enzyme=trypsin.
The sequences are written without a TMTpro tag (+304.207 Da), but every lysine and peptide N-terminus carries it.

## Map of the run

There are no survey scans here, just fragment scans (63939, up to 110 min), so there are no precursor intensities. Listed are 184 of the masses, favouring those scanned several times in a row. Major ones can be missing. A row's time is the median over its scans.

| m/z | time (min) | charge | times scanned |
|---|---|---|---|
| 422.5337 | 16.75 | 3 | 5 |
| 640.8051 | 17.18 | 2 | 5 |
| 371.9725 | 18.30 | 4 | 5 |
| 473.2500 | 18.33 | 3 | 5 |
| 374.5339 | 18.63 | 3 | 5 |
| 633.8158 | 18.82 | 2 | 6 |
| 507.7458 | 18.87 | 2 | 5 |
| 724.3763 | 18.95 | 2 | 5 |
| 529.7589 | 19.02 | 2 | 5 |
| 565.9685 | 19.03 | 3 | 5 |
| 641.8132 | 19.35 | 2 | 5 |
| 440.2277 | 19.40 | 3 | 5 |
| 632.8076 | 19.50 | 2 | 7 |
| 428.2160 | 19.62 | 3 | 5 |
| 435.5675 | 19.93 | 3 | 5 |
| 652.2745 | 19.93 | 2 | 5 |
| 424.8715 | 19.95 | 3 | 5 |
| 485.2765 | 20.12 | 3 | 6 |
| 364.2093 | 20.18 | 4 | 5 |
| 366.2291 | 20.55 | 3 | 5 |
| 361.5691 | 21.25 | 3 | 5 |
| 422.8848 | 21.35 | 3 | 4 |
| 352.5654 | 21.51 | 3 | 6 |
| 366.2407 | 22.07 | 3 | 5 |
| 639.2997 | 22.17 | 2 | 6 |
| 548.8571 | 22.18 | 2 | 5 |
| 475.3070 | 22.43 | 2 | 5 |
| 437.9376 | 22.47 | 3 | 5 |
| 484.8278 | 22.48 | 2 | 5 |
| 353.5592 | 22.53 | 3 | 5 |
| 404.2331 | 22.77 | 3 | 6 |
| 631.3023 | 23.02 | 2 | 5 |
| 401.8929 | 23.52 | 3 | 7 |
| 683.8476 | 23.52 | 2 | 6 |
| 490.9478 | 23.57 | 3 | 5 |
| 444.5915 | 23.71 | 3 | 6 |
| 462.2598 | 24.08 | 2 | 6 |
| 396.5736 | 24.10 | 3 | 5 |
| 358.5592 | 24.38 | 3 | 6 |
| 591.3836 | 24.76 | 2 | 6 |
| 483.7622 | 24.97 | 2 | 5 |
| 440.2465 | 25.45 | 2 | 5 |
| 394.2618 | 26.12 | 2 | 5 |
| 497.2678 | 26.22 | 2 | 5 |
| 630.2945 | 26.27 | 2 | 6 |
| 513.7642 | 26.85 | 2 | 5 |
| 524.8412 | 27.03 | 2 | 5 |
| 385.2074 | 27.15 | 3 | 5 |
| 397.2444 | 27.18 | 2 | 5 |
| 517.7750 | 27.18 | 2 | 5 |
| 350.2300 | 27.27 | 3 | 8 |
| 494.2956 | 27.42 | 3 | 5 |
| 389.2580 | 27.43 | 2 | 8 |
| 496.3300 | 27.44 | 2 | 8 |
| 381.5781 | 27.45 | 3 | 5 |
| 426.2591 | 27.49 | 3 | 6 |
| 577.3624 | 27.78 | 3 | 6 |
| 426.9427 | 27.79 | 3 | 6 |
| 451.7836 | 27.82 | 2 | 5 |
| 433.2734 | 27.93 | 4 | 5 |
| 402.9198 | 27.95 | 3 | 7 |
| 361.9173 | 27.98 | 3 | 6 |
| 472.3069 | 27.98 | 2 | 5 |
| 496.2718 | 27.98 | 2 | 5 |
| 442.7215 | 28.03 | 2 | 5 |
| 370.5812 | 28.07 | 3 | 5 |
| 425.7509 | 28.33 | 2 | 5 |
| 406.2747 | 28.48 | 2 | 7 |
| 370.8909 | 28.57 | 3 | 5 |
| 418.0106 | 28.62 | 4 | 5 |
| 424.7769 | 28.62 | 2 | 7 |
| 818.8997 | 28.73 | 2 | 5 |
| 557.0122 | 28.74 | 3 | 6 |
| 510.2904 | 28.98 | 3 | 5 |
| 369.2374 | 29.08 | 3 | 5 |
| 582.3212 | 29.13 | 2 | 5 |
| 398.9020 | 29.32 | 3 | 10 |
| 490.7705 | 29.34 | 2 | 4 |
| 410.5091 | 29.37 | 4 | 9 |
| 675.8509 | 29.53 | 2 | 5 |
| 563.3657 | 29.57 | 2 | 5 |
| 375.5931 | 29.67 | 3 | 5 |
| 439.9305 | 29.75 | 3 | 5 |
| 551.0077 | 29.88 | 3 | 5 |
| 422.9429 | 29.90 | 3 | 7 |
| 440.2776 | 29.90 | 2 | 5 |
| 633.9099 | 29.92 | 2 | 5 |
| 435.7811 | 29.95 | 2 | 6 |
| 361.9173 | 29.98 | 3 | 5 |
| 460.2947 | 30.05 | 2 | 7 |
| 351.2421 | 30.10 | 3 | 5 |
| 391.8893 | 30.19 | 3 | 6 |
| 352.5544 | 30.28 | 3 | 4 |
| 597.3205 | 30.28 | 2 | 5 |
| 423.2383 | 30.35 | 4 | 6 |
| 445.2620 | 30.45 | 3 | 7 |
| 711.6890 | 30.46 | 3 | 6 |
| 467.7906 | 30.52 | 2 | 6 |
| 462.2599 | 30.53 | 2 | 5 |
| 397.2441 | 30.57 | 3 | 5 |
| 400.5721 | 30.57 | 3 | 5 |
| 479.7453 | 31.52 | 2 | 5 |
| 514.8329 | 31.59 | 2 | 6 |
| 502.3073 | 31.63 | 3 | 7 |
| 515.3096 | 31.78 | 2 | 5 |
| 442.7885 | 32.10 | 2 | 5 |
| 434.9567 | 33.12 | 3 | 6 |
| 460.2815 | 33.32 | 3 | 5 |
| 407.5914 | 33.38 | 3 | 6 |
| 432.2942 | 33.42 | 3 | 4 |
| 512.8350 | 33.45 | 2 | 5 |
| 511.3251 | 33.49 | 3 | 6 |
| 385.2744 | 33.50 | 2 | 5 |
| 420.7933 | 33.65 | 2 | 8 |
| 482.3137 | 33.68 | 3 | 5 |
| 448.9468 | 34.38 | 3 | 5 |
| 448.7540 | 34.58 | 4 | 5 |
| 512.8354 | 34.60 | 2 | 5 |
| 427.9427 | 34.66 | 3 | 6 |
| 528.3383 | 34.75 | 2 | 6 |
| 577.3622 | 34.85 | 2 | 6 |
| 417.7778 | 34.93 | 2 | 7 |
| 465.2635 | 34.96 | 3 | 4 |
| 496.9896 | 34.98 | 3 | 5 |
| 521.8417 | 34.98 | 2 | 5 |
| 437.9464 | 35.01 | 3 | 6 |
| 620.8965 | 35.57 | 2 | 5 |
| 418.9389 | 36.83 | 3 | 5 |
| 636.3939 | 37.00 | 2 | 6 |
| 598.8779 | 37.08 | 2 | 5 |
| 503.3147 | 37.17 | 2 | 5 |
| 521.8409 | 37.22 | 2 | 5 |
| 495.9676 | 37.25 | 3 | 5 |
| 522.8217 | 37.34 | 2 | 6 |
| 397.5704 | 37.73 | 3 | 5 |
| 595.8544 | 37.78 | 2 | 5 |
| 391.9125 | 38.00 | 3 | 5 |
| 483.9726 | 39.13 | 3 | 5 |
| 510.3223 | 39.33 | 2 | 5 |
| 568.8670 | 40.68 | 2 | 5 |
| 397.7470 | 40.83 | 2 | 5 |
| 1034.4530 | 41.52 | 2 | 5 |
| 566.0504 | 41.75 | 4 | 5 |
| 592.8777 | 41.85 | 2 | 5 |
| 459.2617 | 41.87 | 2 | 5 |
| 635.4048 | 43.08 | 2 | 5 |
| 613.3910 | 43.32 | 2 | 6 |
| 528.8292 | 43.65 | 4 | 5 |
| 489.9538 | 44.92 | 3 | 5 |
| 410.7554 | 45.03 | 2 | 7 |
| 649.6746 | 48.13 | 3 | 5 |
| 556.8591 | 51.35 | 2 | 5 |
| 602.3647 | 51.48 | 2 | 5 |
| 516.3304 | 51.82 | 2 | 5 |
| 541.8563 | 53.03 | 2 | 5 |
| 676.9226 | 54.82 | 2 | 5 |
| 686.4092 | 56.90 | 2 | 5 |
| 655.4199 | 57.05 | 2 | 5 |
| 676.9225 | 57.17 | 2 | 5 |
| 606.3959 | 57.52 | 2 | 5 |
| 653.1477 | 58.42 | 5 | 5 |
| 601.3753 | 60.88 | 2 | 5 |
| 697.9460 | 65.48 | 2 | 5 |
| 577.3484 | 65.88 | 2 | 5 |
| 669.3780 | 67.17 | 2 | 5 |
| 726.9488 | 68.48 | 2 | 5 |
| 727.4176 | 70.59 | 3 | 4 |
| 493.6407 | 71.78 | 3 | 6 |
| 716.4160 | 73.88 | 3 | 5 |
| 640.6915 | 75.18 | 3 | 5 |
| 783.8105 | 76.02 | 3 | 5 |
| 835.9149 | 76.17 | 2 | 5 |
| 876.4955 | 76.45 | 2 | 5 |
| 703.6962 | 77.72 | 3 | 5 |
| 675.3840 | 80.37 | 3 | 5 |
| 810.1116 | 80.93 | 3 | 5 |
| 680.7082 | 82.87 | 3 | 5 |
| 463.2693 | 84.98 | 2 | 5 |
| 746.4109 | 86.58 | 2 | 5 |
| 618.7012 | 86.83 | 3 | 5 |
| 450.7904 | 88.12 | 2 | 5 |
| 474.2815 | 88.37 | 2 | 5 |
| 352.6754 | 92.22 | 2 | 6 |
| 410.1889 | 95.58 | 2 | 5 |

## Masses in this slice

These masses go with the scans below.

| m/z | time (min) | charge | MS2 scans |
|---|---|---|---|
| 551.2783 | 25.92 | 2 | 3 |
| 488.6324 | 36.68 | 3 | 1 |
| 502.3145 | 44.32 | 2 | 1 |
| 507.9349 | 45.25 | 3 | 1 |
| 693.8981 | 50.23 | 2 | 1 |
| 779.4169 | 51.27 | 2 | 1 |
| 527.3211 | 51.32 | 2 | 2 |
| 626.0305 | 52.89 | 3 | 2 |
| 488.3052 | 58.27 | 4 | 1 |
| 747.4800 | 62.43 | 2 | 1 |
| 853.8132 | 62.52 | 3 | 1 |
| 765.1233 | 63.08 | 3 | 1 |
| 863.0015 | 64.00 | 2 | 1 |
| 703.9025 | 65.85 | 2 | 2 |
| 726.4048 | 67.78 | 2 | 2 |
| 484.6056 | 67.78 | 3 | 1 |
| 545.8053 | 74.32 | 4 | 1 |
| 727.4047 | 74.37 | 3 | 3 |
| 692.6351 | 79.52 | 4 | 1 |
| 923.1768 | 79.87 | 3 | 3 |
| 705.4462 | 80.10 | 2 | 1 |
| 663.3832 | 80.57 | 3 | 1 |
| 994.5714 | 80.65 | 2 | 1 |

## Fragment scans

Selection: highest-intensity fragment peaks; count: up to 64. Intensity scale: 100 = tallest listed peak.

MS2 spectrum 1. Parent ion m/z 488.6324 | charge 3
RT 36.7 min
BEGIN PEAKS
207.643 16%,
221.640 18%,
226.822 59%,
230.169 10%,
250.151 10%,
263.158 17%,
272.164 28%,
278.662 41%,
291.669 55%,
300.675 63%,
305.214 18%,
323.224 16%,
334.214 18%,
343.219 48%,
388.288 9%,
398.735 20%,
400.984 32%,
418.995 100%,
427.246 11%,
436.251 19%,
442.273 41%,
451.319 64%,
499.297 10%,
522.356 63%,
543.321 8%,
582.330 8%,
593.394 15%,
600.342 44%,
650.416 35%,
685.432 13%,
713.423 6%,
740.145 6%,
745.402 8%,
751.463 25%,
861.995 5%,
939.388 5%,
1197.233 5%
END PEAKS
Identified fragments:
  451.319 y1
  522.356 y2
  593.394 y3
  650.416 y4
  751.463 y5
  442.273 b1
  221.640 b1^2+
  543.321 b2
  272.164 b2^2+
  600.342 b3
  300.675 b3^2+
  713.423 b4
  436.251 b6^2+
  263.158 b2-18^2+
  582.330 b3-18
  291.669 b3-18^2+
  398.735 b5-18^2+
  427.246 b6-18^2+
  685.432 a4
  305.214 cleaved tag
ID: HTGITGAAK [99%]

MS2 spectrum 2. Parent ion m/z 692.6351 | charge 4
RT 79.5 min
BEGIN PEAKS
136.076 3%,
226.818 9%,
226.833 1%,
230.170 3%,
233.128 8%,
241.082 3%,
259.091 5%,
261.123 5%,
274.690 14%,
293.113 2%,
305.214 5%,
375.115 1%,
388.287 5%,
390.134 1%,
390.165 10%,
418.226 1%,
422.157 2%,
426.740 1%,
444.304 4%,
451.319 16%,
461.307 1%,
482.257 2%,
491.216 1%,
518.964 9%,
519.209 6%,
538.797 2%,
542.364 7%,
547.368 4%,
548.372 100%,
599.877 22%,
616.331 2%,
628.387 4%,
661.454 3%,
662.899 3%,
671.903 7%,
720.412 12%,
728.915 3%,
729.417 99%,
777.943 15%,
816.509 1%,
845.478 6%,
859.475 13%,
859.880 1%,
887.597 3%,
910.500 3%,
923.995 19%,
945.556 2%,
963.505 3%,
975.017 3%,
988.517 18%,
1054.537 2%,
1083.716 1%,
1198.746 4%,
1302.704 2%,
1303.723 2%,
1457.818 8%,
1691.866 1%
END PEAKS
Identified fragments:
  451.319 y1
  548.372 y2
  274.690 y2^2+
  661.454 y3
  887.597 b5
  444.304 b5^2+
  1083.716 b7
  542.364 b7^2+
  1198.746 b8
  599.877 b8^2+
  628.387 b9^2+
  671.903 b10^2+
  1457.818 b11
  729.417 b11^2+
  777.943 b12^2+
  859.475 b13^2+
  923.995 b14^2+
  988.517 b15^2+
  662.899 b10-18^2+
  720.412 b11-18^2+
  233.128 int(PY-28)
  241.082 int(EE-18)
  259.091 int(EE)
  261.123 int(PY)
  293.113 int(YE)
  375.115 int(DGSD)
  390.134 int(EEM)
  390.165 int(PYE)
  422.157 int(YEE)
  519.209 int(PYEE)
  136.076 Imm-Y
  305.214 cleaved tag
ID: RLVITPVDGSDPYEEMIPK [99%]

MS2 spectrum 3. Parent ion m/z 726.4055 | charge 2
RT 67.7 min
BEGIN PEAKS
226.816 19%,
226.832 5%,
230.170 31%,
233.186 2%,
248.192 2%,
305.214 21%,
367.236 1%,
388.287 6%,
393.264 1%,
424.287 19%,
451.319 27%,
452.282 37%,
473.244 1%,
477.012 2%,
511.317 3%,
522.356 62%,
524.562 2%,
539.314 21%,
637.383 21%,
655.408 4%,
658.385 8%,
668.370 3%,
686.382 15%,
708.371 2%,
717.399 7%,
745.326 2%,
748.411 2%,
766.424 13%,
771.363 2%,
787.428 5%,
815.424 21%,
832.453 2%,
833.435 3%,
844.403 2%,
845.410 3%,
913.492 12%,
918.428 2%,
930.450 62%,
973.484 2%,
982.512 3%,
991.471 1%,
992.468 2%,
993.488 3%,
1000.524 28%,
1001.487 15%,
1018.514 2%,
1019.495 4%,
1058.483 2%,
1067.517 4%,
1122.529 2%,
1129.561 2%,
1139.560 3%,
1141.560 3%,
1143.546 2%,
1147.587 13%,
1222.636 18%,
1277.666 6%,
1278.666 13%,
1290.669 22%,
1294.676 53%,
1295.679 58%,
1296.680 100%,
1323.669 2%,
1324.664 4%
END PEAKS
Identified fragments:
  451.319 y1
  522.356 y2
  637.383 y3
  766.424 y4
  913.492 y5
  1000.524 y6
  452.282 b1
  539.314 b2
  686.382 b3
  815.424 b4
  930.450 b5
  1001.487 b6
  748.411 y4-18
  982.512 y6-18
  668.370 b3-18
  424.287 a1
  511.317 a2
  658.385 a3
  787.428 a4
  717.399 p-18^2+
  305.214 cleaved tag
ID: FSFEDAK [99%]

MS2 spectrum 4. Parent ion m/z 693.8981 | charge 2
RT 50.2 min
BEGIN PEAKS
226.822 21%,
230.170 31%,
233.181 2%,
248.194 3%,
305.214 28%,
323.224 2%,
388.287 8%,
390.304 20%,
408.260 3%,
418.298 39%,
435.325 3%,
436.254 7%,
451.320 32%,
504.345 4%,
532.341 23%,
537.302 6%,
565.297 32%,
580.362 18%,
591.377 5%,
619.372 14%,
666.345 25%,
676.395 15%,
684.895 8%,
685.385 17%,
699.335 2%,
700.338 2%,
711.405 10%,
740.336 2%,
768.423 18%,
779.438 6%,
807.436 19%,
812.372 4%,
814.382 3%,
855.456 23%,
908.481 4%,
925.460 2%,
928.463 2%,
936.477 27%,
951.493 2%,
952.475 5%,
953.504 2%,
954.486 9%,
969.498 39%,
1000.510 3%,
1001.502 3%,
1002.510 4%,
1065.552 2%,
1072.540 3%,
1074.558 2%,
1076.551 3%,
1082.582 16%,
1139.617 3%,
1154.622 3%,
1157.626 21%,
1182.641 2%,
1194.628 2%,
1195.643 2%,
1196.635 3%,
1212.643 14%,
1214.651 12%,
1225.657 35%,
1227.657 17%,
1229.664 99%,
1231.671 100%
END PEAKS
Identified fragments:
  451.320 y1
  580.362 y2
  711.405 y3
  768.423 y4
  855.456 y5
  969.498 y6
  418.298 b1
  532.341 b2
  619.372 b3
  676.395 b4
  807.436 b5
  936.477 b6
  951.493 y6-18
  952.475 y6-17
  390.304 a1
  504.345 a2
  591.377 a3
  779.438 a5
  908.481 a6
  684.895 p-18^2+
  685.385 p-17^2+
  305.214 cleaved tag
ID: LNSGMEK [99%]

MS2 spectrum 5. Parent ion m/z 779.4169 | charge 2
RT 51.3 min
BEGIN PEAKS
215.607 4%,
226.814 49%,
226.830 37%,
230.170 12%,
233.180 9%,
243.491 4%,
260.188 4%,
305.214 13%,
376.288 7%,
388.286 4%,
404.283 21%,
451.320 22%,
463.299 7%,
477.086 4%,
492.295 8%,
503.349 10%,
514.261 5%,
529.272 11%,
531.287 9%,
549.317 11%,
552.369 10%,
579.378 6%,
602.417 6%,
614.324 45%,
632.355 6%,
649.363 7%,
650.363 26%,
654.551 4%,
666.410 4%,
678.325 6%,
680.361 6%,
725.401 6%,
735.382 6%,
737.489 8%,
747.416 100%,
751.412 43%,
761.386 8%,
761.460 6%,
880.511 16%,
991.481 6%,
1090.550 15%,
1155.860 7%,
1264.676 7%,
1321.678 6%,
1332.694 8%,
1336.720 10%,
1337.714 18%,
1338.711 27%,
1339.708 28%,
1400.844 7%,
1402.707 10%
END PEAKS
Identified fragments:
  531.287 y5
  678.325 y6
  404.283 b1
  503.349 b2
  602.417 b3
  880.511 b5
  514.261 y5-17
  614.324 y6-64
  991.481 y9-64
  1090.550 y10-64
  376.288 a1
  747.416 p-64^2+
  305.214 cleaved tag
ID: VVVYDM[+15.9949]PGTTR [90%]

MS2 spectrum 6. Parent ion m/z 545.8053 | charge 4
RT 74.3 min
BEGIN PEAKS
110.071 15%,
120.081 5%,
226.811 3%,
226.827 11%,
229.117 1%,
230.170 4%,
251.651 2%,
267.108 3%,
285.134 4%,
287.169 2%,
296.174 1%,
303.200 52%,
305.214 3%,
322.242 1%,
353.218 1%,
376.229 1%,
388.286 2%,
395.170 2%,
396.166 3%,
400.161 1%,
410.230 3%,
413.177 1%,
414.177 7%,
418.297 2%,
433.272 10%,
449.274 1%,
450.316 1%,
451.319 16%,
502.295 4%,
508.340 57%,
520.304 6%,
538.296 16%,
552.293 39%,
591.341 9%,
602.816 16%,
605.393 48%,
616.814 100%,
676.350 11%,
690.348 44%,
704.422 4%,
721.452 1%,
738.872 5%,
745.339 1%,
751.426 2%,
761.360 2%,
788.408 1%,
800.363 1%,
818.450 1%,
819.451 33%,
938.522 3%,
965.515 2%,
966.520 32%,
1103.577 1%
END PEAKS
Identified fragments:
  451.319 y1
  508.340 y2
  605.393 y3
  303.200 y3^2+
  433.272 b1
  520.304 b2
  591.341 b3
  704.422 b4
  819.451 b5
  966.520 b6
  1103.577 b7
  552.293 b7^2+
  616.814 b8^2+
  690.348 b9^2+
  738.872 b10^2+
  788.408 b11^2+
  502.295 b2-18
  938.522 a6
  229.117 int(LD)
  267.108 int(HE)
  285.134 int(FH)
  396.166 int(FHE-18)
  400.161 int(DFH)
  414.177 int(FHE)
  110.071 Imm-H
  120.081 Imm-F
  305.214 cleaved tag
ID: QSALDFHEFPVPGK [99%]

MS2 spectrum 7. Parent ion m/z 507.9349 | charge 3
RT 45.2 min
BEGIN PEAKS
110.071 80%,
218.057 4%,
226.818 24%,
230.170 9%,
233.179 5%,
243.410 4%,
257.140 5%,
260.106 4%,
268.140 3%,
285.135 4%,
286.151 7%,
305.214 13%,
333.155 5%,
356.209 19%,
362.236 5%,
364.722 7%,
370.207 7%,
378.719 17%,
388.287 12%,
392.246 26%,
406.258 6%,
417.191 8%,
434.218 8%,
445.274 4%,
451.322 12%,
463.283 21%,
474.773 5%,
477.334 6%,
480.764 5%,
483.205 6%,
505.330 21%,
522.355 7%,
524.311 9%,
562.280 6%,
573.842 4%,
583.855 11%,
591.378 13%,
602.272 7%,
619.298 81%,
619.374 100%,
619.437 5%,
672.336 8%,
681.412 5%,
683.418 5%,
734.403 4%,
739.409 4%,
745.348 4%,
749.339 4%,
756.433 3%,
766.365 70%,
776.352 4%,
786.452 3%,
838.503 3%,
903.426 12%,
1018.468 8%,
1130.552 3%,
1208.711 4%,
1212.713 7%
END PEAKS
Identified fragments:
  434.218 y3
  562.280 y4
  619.298 y5
  766.365 y6
  903.426 y7
  1130.552 y9
  392.246 b1
  505.330 b2
  619.374 b3
  756.433 b4
  378.719 b4^2+
  480.764 b6^2+
  286.151 y2-17
  417.191 y3-17
  602.272 y5-17
  749.339 y6-17
  739.409 b4-17
  370.207 b4-17^2+
  477.334 a2
  591.378 a3
  257.140 int(HF-28)
  260.106 int(QM)
  285.135 int(HF)
  333.155 int(FGQ)
  110.071 Imm-H
  305.214 cleaved tag
ID: SLNHFGQMQR [99%]

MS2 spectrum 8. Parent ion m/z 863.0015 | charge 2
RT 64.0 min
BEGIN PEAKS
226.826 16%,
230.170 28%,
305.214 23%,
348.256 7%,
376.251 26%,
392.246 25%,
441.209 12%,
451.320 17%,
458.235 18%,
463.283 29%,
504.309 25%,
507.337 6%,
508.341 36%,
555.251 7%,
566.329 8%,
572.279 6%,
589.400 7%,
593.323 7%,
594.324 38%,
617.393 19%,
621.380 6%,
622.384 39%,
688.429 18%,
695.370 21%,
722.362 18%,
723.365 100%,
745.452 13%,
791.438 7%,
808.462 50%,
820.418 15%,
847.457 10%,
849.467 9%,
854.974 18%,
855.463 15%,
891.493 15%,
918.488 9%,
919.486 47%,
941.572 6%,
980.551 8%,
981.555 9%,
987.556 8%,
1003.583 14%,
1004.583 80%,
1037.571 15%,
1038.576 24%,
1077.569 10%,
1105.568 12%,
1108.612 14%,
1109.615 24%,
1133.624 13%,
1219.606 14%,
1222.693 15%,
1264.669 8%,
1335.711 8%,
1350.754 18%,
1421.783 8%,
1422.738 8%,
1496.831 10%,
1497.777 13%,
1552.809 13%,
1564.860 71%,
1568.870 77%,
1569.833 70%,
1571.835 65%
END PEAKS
Identified fragments:
  458.235 y4
  572.279 y5
  980.551 y9
  1037.571 y10
  1108.612 y11
  376.251 b1
  504.309 b2
  617.393 b3
  688.429 b4
  745.452 b5
  941.572 b7
  441.209 y4-17
  555.251 y5-17
  348.256 a1
  589.400 a3
  305.214 cleaved tag
  981.555 y9 iso1
ID: AQLAGPVVLNPGER [90%]
Probable co-eluting peptide: SAMEPVWNGK/2 at m/z 863.98, with y1 451.320, b2 463.283, y2 508.341, b3 594.324, y3 622.384, b4 723.365, y4 808.462, b5 820.418, b6 919.486, y6 1004.583, b7 1105.568, y7 1133.624, b8 1219.606, y8 1264.669, y9 1335.711

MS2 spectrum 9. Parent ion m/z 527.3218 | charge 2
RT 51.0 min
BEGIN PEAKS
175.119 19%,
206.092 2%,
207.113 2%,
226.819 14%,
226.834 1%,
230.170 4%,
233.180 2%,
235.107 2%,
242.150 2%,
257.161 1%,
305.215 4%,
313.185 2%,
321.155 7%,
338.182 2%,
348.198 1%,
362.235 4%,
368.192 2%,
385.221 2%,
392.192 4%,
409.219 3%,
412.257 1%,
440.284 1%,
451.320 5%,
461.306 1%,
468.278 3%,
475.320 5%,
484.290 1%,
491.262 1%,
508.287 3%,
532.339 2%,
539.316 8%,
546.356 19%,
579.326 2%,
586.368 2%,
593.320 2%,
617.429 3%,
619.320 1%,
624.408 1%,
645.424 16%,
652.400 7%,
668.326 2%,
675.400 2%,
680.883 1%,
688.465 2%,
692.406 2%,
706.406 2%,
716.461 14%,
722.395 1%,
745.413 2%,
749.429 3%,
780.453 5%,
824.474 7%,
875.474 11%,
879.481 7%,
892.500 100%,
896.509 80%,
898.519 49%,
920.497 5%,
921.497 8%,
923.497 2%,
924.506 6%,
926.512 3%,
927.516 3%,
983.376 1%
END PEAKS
Identified fragments:
  175.119 y1
  338.182 y2
  409.219 y3
  508.287 y4
  579.326 y5
  692.406 y6
  362.235 b1
  475.320 b2
  546.356 b3
  645.424 b4
  716.461 b5
  321.155 y2-17
  392.192 y3-17
  491.262 y4-17
  617.429 a4
  688.465 a5
  242.150 int(AVA)
  305.215 cleaved tag
ID: GLAVAYR [99%]

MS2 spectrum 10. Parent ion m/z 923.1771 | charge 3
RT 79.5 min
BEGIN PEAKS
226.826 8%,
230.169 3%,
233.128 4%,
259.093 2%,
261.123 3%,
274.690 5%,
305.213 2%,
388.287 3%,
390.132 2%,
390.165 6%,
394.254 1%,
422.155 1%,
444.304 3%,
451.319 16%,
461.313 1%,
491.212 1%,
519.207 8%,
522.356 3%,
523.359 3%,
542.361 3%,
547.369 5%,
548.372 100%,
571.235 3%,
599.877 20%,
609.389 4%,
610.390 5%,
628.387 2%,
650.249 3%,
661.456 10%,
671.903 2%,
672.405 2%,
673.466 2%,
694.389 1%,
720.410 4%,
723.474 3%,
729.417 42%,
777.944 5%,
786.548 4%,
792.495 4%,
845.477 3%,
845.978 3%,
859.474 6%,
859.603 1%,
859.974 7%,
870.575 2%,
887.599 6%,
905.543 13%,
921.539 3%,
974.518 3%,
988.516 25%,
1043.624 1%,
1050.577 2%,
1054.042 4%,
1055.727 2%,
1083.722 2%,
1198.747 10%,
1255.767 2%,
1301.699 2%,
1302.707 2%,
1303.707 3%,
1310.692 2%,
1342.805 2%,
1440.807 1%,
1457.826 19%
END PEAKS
Same neutral mass as scan 2, in a different charge state and at about the same time. Recurring here: that scan's b11^2+, b12^2+, b13^2+, b15^2+, y1, y2, y2^2+ and y3.
Identified fragments:
  451.319 y1
  548.372 y2
  274.690 y2^2+
  661.456 y3
  792.495 y4
  921.539 y5
  1050.577 y6
  1310.692 y8
  461.313 b1
  673.466 b3
  786.548 b4
  887.599 b5
  444.304 b5^2+
  1083.722 b7
  542.361 b7^2+
  1198.747 b8
  599.877 b8^2+
  1255.767 b9
  628.387 b9^2+
  1342.805 b10
  671.903 b10^2+
  1457.826 b11
  729.417 b11^2+
  777.944 b12^2+
  859.474 b13^2+
  988.516 b15^2+
  1054.042 b16^2+
  870.575 b5-17
  1440.807 b11-17
  720.410 b11-18^2+
  859.603 a5
  1055.727 a7
  233.128 int(PY-28)
  259.093 int(EE)
  261.123 int(PY)
  390.132 int(EEM)
  390.165 int(PYE)
  422.155 int(YEE)
  519.207 int(PYEE)
  571.235 int(PVDGSD)
  650.249 int(PYEEM)
  305.213 cleaved tag
  672.405 b10^2+ iso1
  859.974 b13^2+ iso1
ID: RLVITPVDGSDPYEEMIPK [99%]

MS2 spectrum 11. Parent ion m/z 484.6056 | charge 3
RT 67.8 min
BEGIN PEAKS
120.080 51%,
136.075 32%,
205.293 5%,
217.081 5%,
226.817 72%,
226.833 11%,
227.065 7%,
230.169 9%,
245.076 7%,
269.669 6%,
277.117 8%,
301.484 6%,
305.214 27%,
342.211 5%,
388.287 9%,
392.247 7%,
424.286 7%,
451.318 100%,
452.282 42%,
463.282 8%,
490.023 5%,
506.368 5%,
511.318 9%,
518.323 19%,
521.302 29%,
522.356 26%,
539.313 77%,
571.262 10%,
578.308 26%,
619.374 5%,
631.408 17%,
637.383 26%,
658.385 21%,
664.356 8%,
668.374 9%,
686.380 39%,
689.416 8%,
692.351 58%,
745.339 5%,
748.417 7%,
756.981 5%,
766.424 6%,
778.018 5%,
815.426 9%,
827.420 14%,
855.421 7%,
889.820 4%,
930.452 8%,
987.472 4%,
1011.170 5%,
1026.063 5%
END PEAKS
The same neutral mass as scan 3, in a different charge state and at about the same time. Recurring here: scan 3's b2, b3, b4, b5, y1, y2, y3 and y4.
Identified fragments:
  451.318 y1
  522.356 y2
  637.383 y3
  766.424 y4
  452.282 b1
  539.313 b2
  686.380 b3
  815.426 b4
  930.452 b5
  619.374 y3-18
  748.417 y4-18
  521.302 b2-18
  668.374 b3-18
  424.286 a1
  511.318 a2
  658.385 a3
  217.081 int(ED-28)
  227.065 int(ED-18)
  245.076 int(ED)
  277.117 int(FE)
  120.080 Imm-F
  305.214 cleaved tag
ID: FSFEDAK [99%]

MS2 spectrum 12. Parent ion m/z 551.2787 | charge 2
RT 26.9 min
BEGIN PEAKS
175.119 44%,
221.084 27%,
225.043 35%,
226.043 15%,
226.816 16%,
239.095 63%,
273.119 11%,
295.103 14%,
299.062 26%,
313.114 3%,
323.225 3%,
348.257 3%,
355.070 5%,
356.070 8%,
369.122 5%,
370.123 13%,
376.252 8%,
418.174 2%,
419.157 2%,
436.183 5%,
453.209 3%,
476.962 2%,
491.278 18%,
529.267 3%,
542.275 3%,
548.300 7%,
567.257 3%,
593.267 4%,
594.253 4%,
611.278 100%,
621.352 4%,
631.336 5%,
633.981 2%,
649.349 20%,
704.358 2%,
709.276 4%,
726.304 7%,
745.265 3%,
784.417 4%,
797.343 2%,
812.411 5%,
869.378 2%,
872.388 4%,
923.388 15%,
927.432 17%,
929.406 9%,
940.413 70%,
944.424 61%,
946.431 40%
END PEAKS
Identified fragments:
  175.119 y1
  453.209 y3
  611.278 y5
  726.304 y6
  376.252 b1
  491.278 b2
  548.300 b3
  649.349 b4
  812.411 b5
  927.432 b6
  273.119 y2-17
  436.183 y3-17
  593.267 y5-18
  594.253 y5-17
  709.276 y6-17
  631.336 b4-18
  348.257 a1
  621.352 a4
  784.417 a5
  542.275 p-18^2+
ID: ADGTYDR [99%]

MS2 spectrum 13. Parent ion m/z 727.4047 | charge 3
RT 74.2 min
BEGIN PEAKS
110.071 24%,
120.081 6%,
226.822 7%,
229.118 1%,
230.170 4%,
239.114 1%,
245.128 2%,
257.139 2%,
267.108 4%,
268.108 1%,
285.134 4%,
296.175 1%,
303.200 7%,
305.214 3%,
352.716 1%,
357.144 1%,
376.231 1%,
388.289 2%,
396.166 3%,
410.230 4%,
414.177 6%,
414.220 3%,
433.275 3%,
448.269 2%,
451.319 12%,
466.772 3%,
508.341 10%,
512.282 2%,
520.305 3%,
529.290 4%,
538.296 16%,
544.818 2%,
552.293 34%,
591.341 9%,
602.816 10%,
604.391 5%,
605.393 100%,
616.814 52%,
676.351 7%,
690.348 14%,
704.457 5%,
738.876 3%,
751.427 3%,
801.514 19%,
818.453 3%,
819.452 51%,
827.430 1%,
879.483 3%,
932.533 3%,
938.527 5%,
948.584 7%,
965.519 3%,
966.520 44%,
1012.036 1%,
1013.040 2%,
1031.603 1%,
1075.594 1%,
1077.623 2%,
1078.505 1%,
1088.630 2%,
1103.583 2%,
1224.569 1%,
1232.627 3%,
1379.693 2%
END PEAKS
The same neutral mass as scan 6, at another charge and at about the same time. The peaks in common include scan 6's b7^2+, b8^2+, b9^2+, b10^2+, y1, y2, y3 and y3^2+.
Identified fragments:
  451.319 y1
  508.341 y2
  605.393 y3
  303.200 y3^2+
  704.457 y4
  801.514 y5
  948.584 y6
  1077.623 y7
  433.275 b1
  520.305 b2
  591.341 b3
  819.452 b5
  966.520 b6
  1103.583 b7
  552.293 b7^2+
  1232.627 b8
  616.814 b8^2+
  1379.693 b9
  690.348 b9^2+
  738.876 b10^2+
  938.527 a6
  229.118 int(LD)
  239.114 int(HE-28)
  245.128 int(FP)
  257.139 int(FH-28)
  267.108 int(HE)
  285.134 int(FH)
  396.166 int(FHE-18)
  414.177 int(FHE)
  110.071 Imm-H
  120.081 Imm-F
  305.214 cleaved tag
ID: QSALDFHEFPVPGK [99%]

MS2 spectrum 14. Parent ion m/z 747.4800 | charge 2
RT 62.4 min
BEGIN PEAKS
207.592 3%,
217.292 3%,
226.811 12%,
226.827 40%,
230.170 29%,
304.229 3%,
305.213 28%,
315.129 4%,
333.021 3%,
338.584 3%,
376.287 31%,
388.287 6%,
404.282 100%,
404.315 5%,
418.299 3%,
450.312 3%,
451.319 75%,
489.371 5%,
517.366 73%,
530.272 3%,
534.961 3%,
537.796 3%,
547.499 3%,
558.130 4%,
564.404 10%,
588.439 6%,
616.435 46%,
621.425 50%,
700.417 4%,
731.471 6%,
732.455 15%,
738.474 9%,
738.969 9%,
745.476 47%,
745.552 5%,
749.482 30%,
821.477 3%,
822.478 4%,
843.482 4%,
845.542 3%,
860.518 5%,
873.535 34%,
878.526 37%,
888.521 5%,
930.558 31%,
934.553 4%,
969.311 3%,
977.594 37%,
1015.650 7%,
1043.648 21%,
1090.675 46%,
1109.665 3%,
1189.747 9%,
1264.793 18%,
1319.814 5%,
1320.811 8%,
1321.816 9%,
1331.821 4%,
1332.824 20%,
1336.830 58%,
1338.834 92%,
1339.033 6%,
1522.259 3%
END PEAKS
Identified fragments:
  451.319 y1
  564.404 y2
  621.425 y3
  749.482 y4
  878.526 y5
  977.594 y6
  1090.675 y7
  404.282 b1
  517.366 b2
  616.435 b3
  745.476 b4
  873.535 b5
  930.558 b6
  1043.648 b7
  731.471 y4-18
  732.455 y4-17
  860.518 y5-18
  376.287 a1
  489.371 a2
  588.439 a3
  845.542 a5
  1015.650 a7
  738.474 p-18^2+
  738.969 p-17^2+
  315.129 int(EQG)
  305.213 cleaved tag
ID: VIVEQGIK [99%]

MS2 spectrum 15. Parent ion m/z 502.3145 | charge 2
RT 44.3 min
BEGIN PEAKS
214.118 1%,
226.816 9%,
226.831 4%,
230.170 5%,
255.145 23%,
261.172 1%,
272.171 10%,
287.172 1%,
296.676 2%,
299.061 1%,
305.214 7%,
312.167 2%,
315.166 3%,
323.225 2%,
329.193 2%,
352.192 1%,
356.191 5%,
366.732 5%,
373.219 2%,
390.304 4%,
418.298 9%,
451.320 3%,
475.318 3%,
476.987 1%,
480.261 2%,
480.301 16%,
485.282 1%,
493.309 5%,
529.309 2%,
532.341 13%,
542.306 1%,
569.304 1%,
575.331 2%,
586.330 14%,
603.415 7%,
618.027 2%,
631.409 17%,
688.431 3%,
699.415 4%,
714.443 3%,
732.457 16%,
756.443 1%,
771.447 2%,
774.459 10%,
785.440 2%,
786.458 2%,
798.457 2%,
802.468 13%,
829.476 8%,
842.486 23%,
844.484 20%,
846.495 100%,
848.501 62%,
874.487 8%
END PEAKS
Identified fragments:
  272.171 y2
  373.219 y3
  529.309 y5
  586.330 y6
  418.298 b1
  475.318 b2
  532.341 b3
  631.409 b4
  732.457 b5
  255.145 y2-17
  356.191 y3-17
  569.304 y6-17
  714.443 b5-18
  390.304 a1
  603.415 a4
  493.309 p-18^2+
  214.118 int(GGV)
  315.166 int(GGVT)
  305.214 cleaved tag
ID: IGGVTPR [98%]

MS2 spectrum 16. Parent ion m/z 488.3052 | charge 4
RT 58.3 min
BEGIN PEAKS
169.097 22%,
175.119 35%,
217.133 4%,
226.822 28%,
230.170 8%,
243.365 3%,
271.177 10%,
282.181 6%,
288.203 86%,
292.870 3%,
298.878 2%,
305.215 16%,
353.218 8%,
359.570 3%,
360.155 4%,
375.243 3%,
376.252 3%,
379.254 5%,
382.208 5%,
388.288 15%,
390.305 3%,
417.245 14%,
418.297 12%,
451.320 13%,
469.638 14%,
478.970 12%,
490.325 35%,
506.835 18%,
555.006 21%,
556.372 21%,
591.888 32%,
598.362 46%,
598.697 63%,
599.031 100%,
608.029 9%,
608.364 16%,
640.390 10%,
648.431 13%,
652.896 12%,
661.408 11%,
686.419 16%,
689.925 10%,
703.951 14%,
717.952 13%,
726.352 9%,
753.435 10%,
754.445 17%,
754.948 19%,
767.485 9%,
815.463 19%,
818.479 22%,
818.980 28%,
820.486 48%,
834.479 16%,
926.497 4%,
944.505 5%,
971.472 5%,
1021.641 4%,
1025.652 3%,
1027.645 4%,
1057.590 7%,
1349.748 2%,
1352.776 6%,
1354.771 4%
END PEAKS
Identified fragments:
  175.119 y1
  288.203 y2
  417.245 y3
  686.419 y6
  815.463 y7
  944.505 y8
  1057.590 y9
  379.254 b4^3+
  661.408 b6^2+
  717.952 b7^2+
  478.970 b7^3+
  767.485 b8^2+
  555.006 b9^3+
  271.177 y2-17
  926.497 y8-18
  652.896 b6-17^2+
  305.215 cleaved tag
ID: KRLEEGLVELR [99%]

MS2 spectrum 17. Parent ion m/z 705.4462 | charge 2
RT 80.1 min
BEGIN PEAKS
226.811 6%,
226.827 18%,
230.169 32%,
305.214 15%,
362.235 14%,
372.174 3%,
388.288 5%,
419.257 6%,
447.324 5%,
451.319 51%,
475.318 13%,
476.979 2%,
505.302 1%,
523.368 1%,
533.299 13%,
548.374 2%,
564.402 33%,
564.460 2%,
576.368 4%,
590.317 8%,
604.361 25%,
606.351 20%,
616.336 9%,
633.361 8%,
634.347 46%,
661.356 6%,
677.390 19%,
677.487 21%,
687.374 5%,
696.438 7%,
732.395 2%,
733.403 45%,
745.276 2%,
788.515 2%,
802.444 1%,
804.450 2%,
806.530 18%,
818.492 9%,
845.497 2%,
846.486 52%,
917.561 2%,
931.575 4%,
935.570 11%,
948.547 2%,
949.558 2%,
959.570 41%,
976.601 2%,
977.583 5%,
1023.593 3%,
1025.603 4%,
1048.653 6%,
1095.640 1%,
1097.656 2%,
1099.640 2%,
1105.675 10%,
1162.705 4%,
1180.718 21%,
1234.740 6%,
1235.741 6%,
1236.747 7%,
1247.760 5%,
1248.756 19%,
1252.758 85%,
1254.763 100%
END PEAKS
Identified fragments:
  451.319 y1
  564.402 y2
  677.487 y3
  806.530 y4
  935.570 y5
  1048.653 y6
  362.235 b1
  475.318 b2
  604.361 b3
  733.403 b4
  846.486 b5
  959.570 b6
  788.515 y4-18
  917.561 y5-18
  447.324 a2
  576.368 a3
  818.492 a5
  931.575 a6
  696.438 p-18^2+
  372.174 int(LEE)
  305.214 cleaved tag
ID: GLEELLK [99%]

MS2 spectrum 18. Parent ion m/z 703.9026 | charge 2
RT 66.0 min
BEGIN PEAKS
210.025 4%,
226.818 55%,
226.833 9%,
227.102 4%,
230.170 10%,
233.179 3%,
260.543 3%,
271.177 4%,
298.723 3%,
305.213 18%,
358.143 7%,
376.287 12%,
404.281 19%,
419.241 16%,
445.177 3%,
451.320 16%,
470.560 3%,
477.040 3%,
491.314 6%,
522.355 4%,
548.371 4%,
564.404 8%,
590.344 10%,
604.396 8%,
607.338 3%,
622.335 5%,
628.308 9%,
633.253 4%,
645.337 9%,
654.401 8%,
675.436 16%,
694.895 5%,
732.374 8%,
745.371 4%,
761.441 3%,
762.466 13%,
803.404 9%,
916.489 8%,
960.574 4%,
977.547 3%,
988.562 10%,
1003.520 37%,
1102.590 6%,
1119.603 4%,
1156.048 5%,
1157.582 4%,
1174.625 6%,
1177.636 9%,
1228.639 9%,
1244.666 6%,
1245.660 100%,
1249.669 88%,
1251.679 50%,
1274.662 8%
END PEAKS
Identified fragments:
  419.241 y3
  645.337 y5
  732.374 y6
  803.404 y7
  916.489 y8
  1003.520 y9
  404.281 b1
  491.314 b2
  604.396 b3
  675.436 b4
  762.466 b5
  988.562 b7
  1119.603 b8
  271.177 y2-17
  628.308 y5-17
  376.287 a1
  694.895 p-18^2+
  358.143 int(PEM)
  445.177 int(SPEM)
  305.213 cleaved tag
ID: VSLASPEMIR [99%]

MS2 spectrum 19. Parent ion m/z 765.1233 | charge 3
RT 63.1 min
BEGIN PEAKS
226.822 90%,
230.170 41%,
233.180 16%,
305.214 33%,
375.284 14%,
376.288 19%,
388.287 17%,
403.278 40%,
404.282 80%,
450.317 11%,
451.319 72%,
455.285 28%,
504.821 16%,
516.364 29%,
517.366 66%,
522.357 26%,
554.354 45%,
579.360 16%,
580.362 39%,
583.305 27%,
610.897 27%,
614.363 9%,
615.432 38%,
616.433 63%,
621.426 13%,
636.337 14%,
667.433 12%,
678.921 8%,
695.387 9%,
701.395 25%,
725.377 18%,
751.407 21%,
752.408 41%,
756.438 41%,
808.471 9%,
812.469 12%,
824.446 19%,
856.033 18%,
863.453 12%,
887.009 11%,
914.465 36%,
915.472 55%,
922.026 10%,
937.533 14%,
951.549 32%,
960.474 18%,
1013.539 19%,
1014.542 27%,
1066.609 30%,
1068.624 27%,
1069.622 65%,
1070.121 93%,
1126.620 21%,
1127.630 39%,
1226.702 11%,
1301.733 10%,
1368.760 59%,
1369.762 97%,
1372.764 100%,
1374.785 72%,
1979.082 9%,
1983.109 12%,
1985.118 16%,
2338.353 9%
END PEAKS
Identified fragments:
  451.319 y1
  522.357 y2
  621.426 y3
  678.921 y7^2+
  856.033 y11^2+
  583.305 b2
  725.377 b4
  824.446 b5
  937.533 b6
  922.026 b12^2+
  636.337 b3-18
  305.214 cleaved tag
ID: YDAAVITKDSVAK [90%]
Probable co-eluting peptide: VLVYGDEK/2 at m/z 765.95, with b2 517.366, y2 580.362, b3 616.433, y3 695.387, y4 752.408, y5 915.472, b6 951.549, y6 1014.542, y7 1127.630

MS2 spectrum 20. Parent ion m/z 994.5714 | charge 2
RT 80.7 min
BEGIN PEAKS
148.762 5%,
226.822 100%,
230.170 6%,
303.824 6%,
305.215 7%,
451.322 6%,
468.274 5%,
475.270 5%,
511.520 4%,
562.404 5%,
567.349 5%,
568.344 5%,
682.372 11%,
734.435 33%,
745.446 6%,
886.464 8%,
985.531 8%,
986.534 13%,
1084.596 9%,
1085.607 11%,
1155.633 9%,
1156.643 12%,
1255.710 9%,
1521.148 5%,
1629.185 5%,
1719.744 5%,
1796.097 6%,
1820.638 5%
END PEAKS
Identified fragments:
  451.322 y1
  734.435 y4
  468.274 b1
  567.349 b2
  682.372 b3
  886.464 b5
  985.531 b6
  1084.596 b7
  1155.633 b8
  305.215 cleaved tag
  1085.607 b7 iso1
  1156.643 b8 iso1
ID: YVDGFVVAVPADK [99%]

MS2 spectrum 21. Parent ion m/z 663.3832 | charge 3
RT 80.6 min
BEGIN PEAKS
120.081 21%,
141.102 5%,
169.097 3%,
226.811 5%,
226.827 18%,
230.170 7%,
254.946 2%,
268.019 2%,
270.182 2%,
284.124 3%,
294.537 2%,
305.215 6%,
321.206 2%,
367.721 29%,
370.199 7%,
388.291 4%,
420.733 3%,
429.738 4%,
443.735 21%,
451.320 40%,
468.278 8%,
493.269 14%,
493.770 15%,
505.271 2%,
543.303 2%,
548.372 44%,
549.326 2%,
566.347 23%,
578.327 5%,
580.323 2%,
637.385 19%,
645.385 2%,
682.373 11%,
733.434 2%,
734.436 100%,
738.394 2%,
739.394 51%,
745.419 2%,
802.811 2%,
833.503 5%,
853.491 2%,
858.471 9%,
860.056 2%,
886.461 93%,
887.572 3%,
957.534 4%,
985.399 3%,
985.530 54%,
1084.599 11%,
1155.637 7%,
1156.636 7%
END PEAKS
Same neutral mass as scan 20, in a different charge state and at about the same time. Shared peaks include that scan's b1, b3, b5, b6, b7, b8, y1 and y4.
Identified fragments:
  451.320 y1
  566.347 y2
  637.385 y3
  734.436 y4
  367.721 y4^2+
  833.503 y5
  468.278 b1
  682.373 b3
  739.394 b4
  886.461 b5
  985.530 b6
  1084.599 b7
  1155.637 b8
  858.471 a5
  957.534 a6
  141.102 int(PA-28)
  169.097 int(PA)
  270.182 int(VVA)
  284.124 int(PAD)
  120.081 Imm-F
  305.215 cleaved tag
  1156.636 b8 iso1
ID: YVDGFVVAVPADK [99%]

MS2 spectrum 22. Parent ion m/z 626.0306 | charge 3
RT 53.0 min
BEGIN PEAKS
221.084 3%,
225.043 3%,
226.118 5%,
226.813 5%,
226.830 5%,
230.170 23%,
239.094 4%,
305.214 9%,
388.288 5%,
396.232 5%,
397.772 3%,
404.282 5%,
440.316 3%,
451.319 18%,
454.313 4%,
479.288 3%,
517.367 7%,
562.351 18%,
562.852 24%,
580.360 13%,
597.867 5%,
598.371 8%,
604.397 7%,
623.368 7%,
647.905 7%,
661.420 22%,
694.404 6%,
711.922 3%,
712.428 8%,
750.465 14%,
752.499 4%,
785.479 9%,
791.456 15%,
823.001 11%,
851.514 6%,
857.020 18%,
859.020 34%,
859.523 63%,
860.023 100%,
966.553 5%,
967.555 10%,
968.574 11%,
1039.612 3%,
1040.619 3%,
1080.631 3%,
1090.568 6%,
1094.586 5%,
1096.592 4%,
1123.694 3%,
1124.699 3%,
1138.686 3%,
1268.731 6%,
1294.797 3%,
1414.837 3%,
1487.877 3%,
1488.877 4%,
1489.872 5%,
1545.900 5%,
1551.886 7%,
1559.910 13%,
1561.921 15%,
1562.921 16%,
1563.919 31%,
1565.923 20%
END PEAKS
Identified fragments:
  451.319 y1
  623.368 y3
  694.404 y4
  791.456 y5
  396.232 y5^2+
  404.282 b1
  517.367 b2
  604.397 b3
  661.420 b4
  305.214 cleaved tag
ID: VLSGPQAQPAGDK [90%]

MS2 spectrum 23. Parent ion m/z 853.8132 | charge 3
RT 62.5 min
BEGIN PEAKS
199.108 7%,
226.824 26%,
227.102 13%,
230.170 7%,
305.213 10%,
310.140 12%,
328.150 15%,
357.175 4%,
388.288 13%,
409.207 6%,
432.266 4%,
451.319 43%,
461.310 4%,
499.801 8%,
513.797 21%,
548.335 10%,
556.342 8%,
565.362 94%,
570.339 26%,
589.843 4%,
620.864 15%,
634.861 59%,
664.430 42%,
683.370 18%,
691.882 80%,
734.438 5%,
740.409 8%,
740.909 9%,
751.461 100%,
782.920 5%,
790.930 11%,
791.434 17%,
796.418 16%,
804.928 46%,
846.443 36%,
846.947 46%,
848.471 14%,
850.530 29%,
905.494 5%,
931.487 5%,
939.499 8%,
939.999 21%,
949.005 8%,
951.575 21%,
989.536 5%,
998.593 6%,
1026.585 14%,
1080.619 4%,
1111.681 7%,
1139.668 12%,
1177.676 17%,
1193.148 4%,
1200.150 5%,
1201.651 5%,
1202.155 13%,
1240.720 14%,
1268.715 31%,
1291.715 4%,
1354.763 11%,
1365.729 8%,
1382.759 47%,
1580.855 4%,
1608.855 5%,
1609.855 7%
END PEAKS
Identified fragments:
  451.319 y1
  565.362 y2
  664.430 y3
  751.461 y4
  850.530 y5
  951.575 y6
  1080.619 y7
  1177.676 y8
  1291.715 y9
  461.310 b1
  432.266 b5^2+
  1026.585 b6
  513.797 b6^2+
  1139.668 b7
  570.339 b7^2+
  1268.715 b8
  634.861 b8^2+
  1382.759 b9
  691.882 b9^2+
  740.409 b10^2+
  1608.855 b11
  804.928 b11^2+
  548.335 y2-17
  734.438 y4-17
  1365.729 b9-17
  683.370 b9-17^2+
  796.418 b11-17^2+
  846.443 b12-18^2+
  846.947 b12-17^2+
  939.499 b14-18^2+
  998.593 a6
  1111.681 a7
  1240.720 a8
  1354.763 a9
  1580.855 a11
  199.108 int(PE-28)
  227.102 int(PE)
  310.140 int(PET-18)
  328.150 int(PET)
  357.175 int(LEN)
  305.213 cleaved tag
  740.909 b10^2+ iso1
  1609.855 b11 iso1
ID: RLTSTYLENPETVSVNK [99%]

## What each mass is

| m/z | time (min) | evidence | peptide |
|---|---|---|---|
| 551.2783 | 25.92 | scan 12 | ADGTYDR |
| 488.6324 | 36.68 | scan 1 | HTGITGAAK |
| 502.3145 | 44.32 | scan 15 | IGGVTPR |
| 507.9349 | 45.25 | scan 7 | SLNHFGQMQR |
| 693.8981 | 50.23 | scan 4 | LNSGMEK |
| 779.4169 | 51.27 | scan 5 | VVVYDM[+15.9949]PGTTR |
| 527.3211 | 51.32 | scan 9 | GLAVAYR |
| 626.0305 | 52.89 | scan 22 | VLSGPQAQPAGDK |
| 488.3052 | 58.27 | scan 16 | KRLEEGLVELR |
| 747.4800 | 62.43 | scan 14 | VIVEQGIK |
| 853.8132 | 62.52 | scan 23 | RLTSTYLENPETVSVNK |
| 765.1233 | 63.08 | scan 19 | YDAAVITKDSVAK |
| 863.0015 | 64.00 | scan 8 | AQLAGPVVLNPGER |
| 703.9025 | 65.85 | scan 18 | VSLASPEMIR |
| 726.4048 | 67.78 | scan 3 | FSFEDAK |
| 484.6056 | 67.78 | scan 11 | FSFEDAK |
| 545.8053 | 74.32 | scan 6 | QSALDFHEFPVPGK |
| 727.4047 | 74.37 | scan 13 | QSALDFHEFPVPGK |
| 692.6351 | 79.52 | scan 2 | RLVITPVDGSDPYEEMIPK |
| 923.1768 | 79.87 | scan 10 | RLVITPVDGSDPYEEMIPK |
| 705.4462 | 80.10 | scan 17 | GLEELLK |
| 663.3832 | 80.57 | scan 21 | YVDGFVVAVPADK |
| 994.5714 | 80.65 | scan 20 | YVDGFVVAVPADK |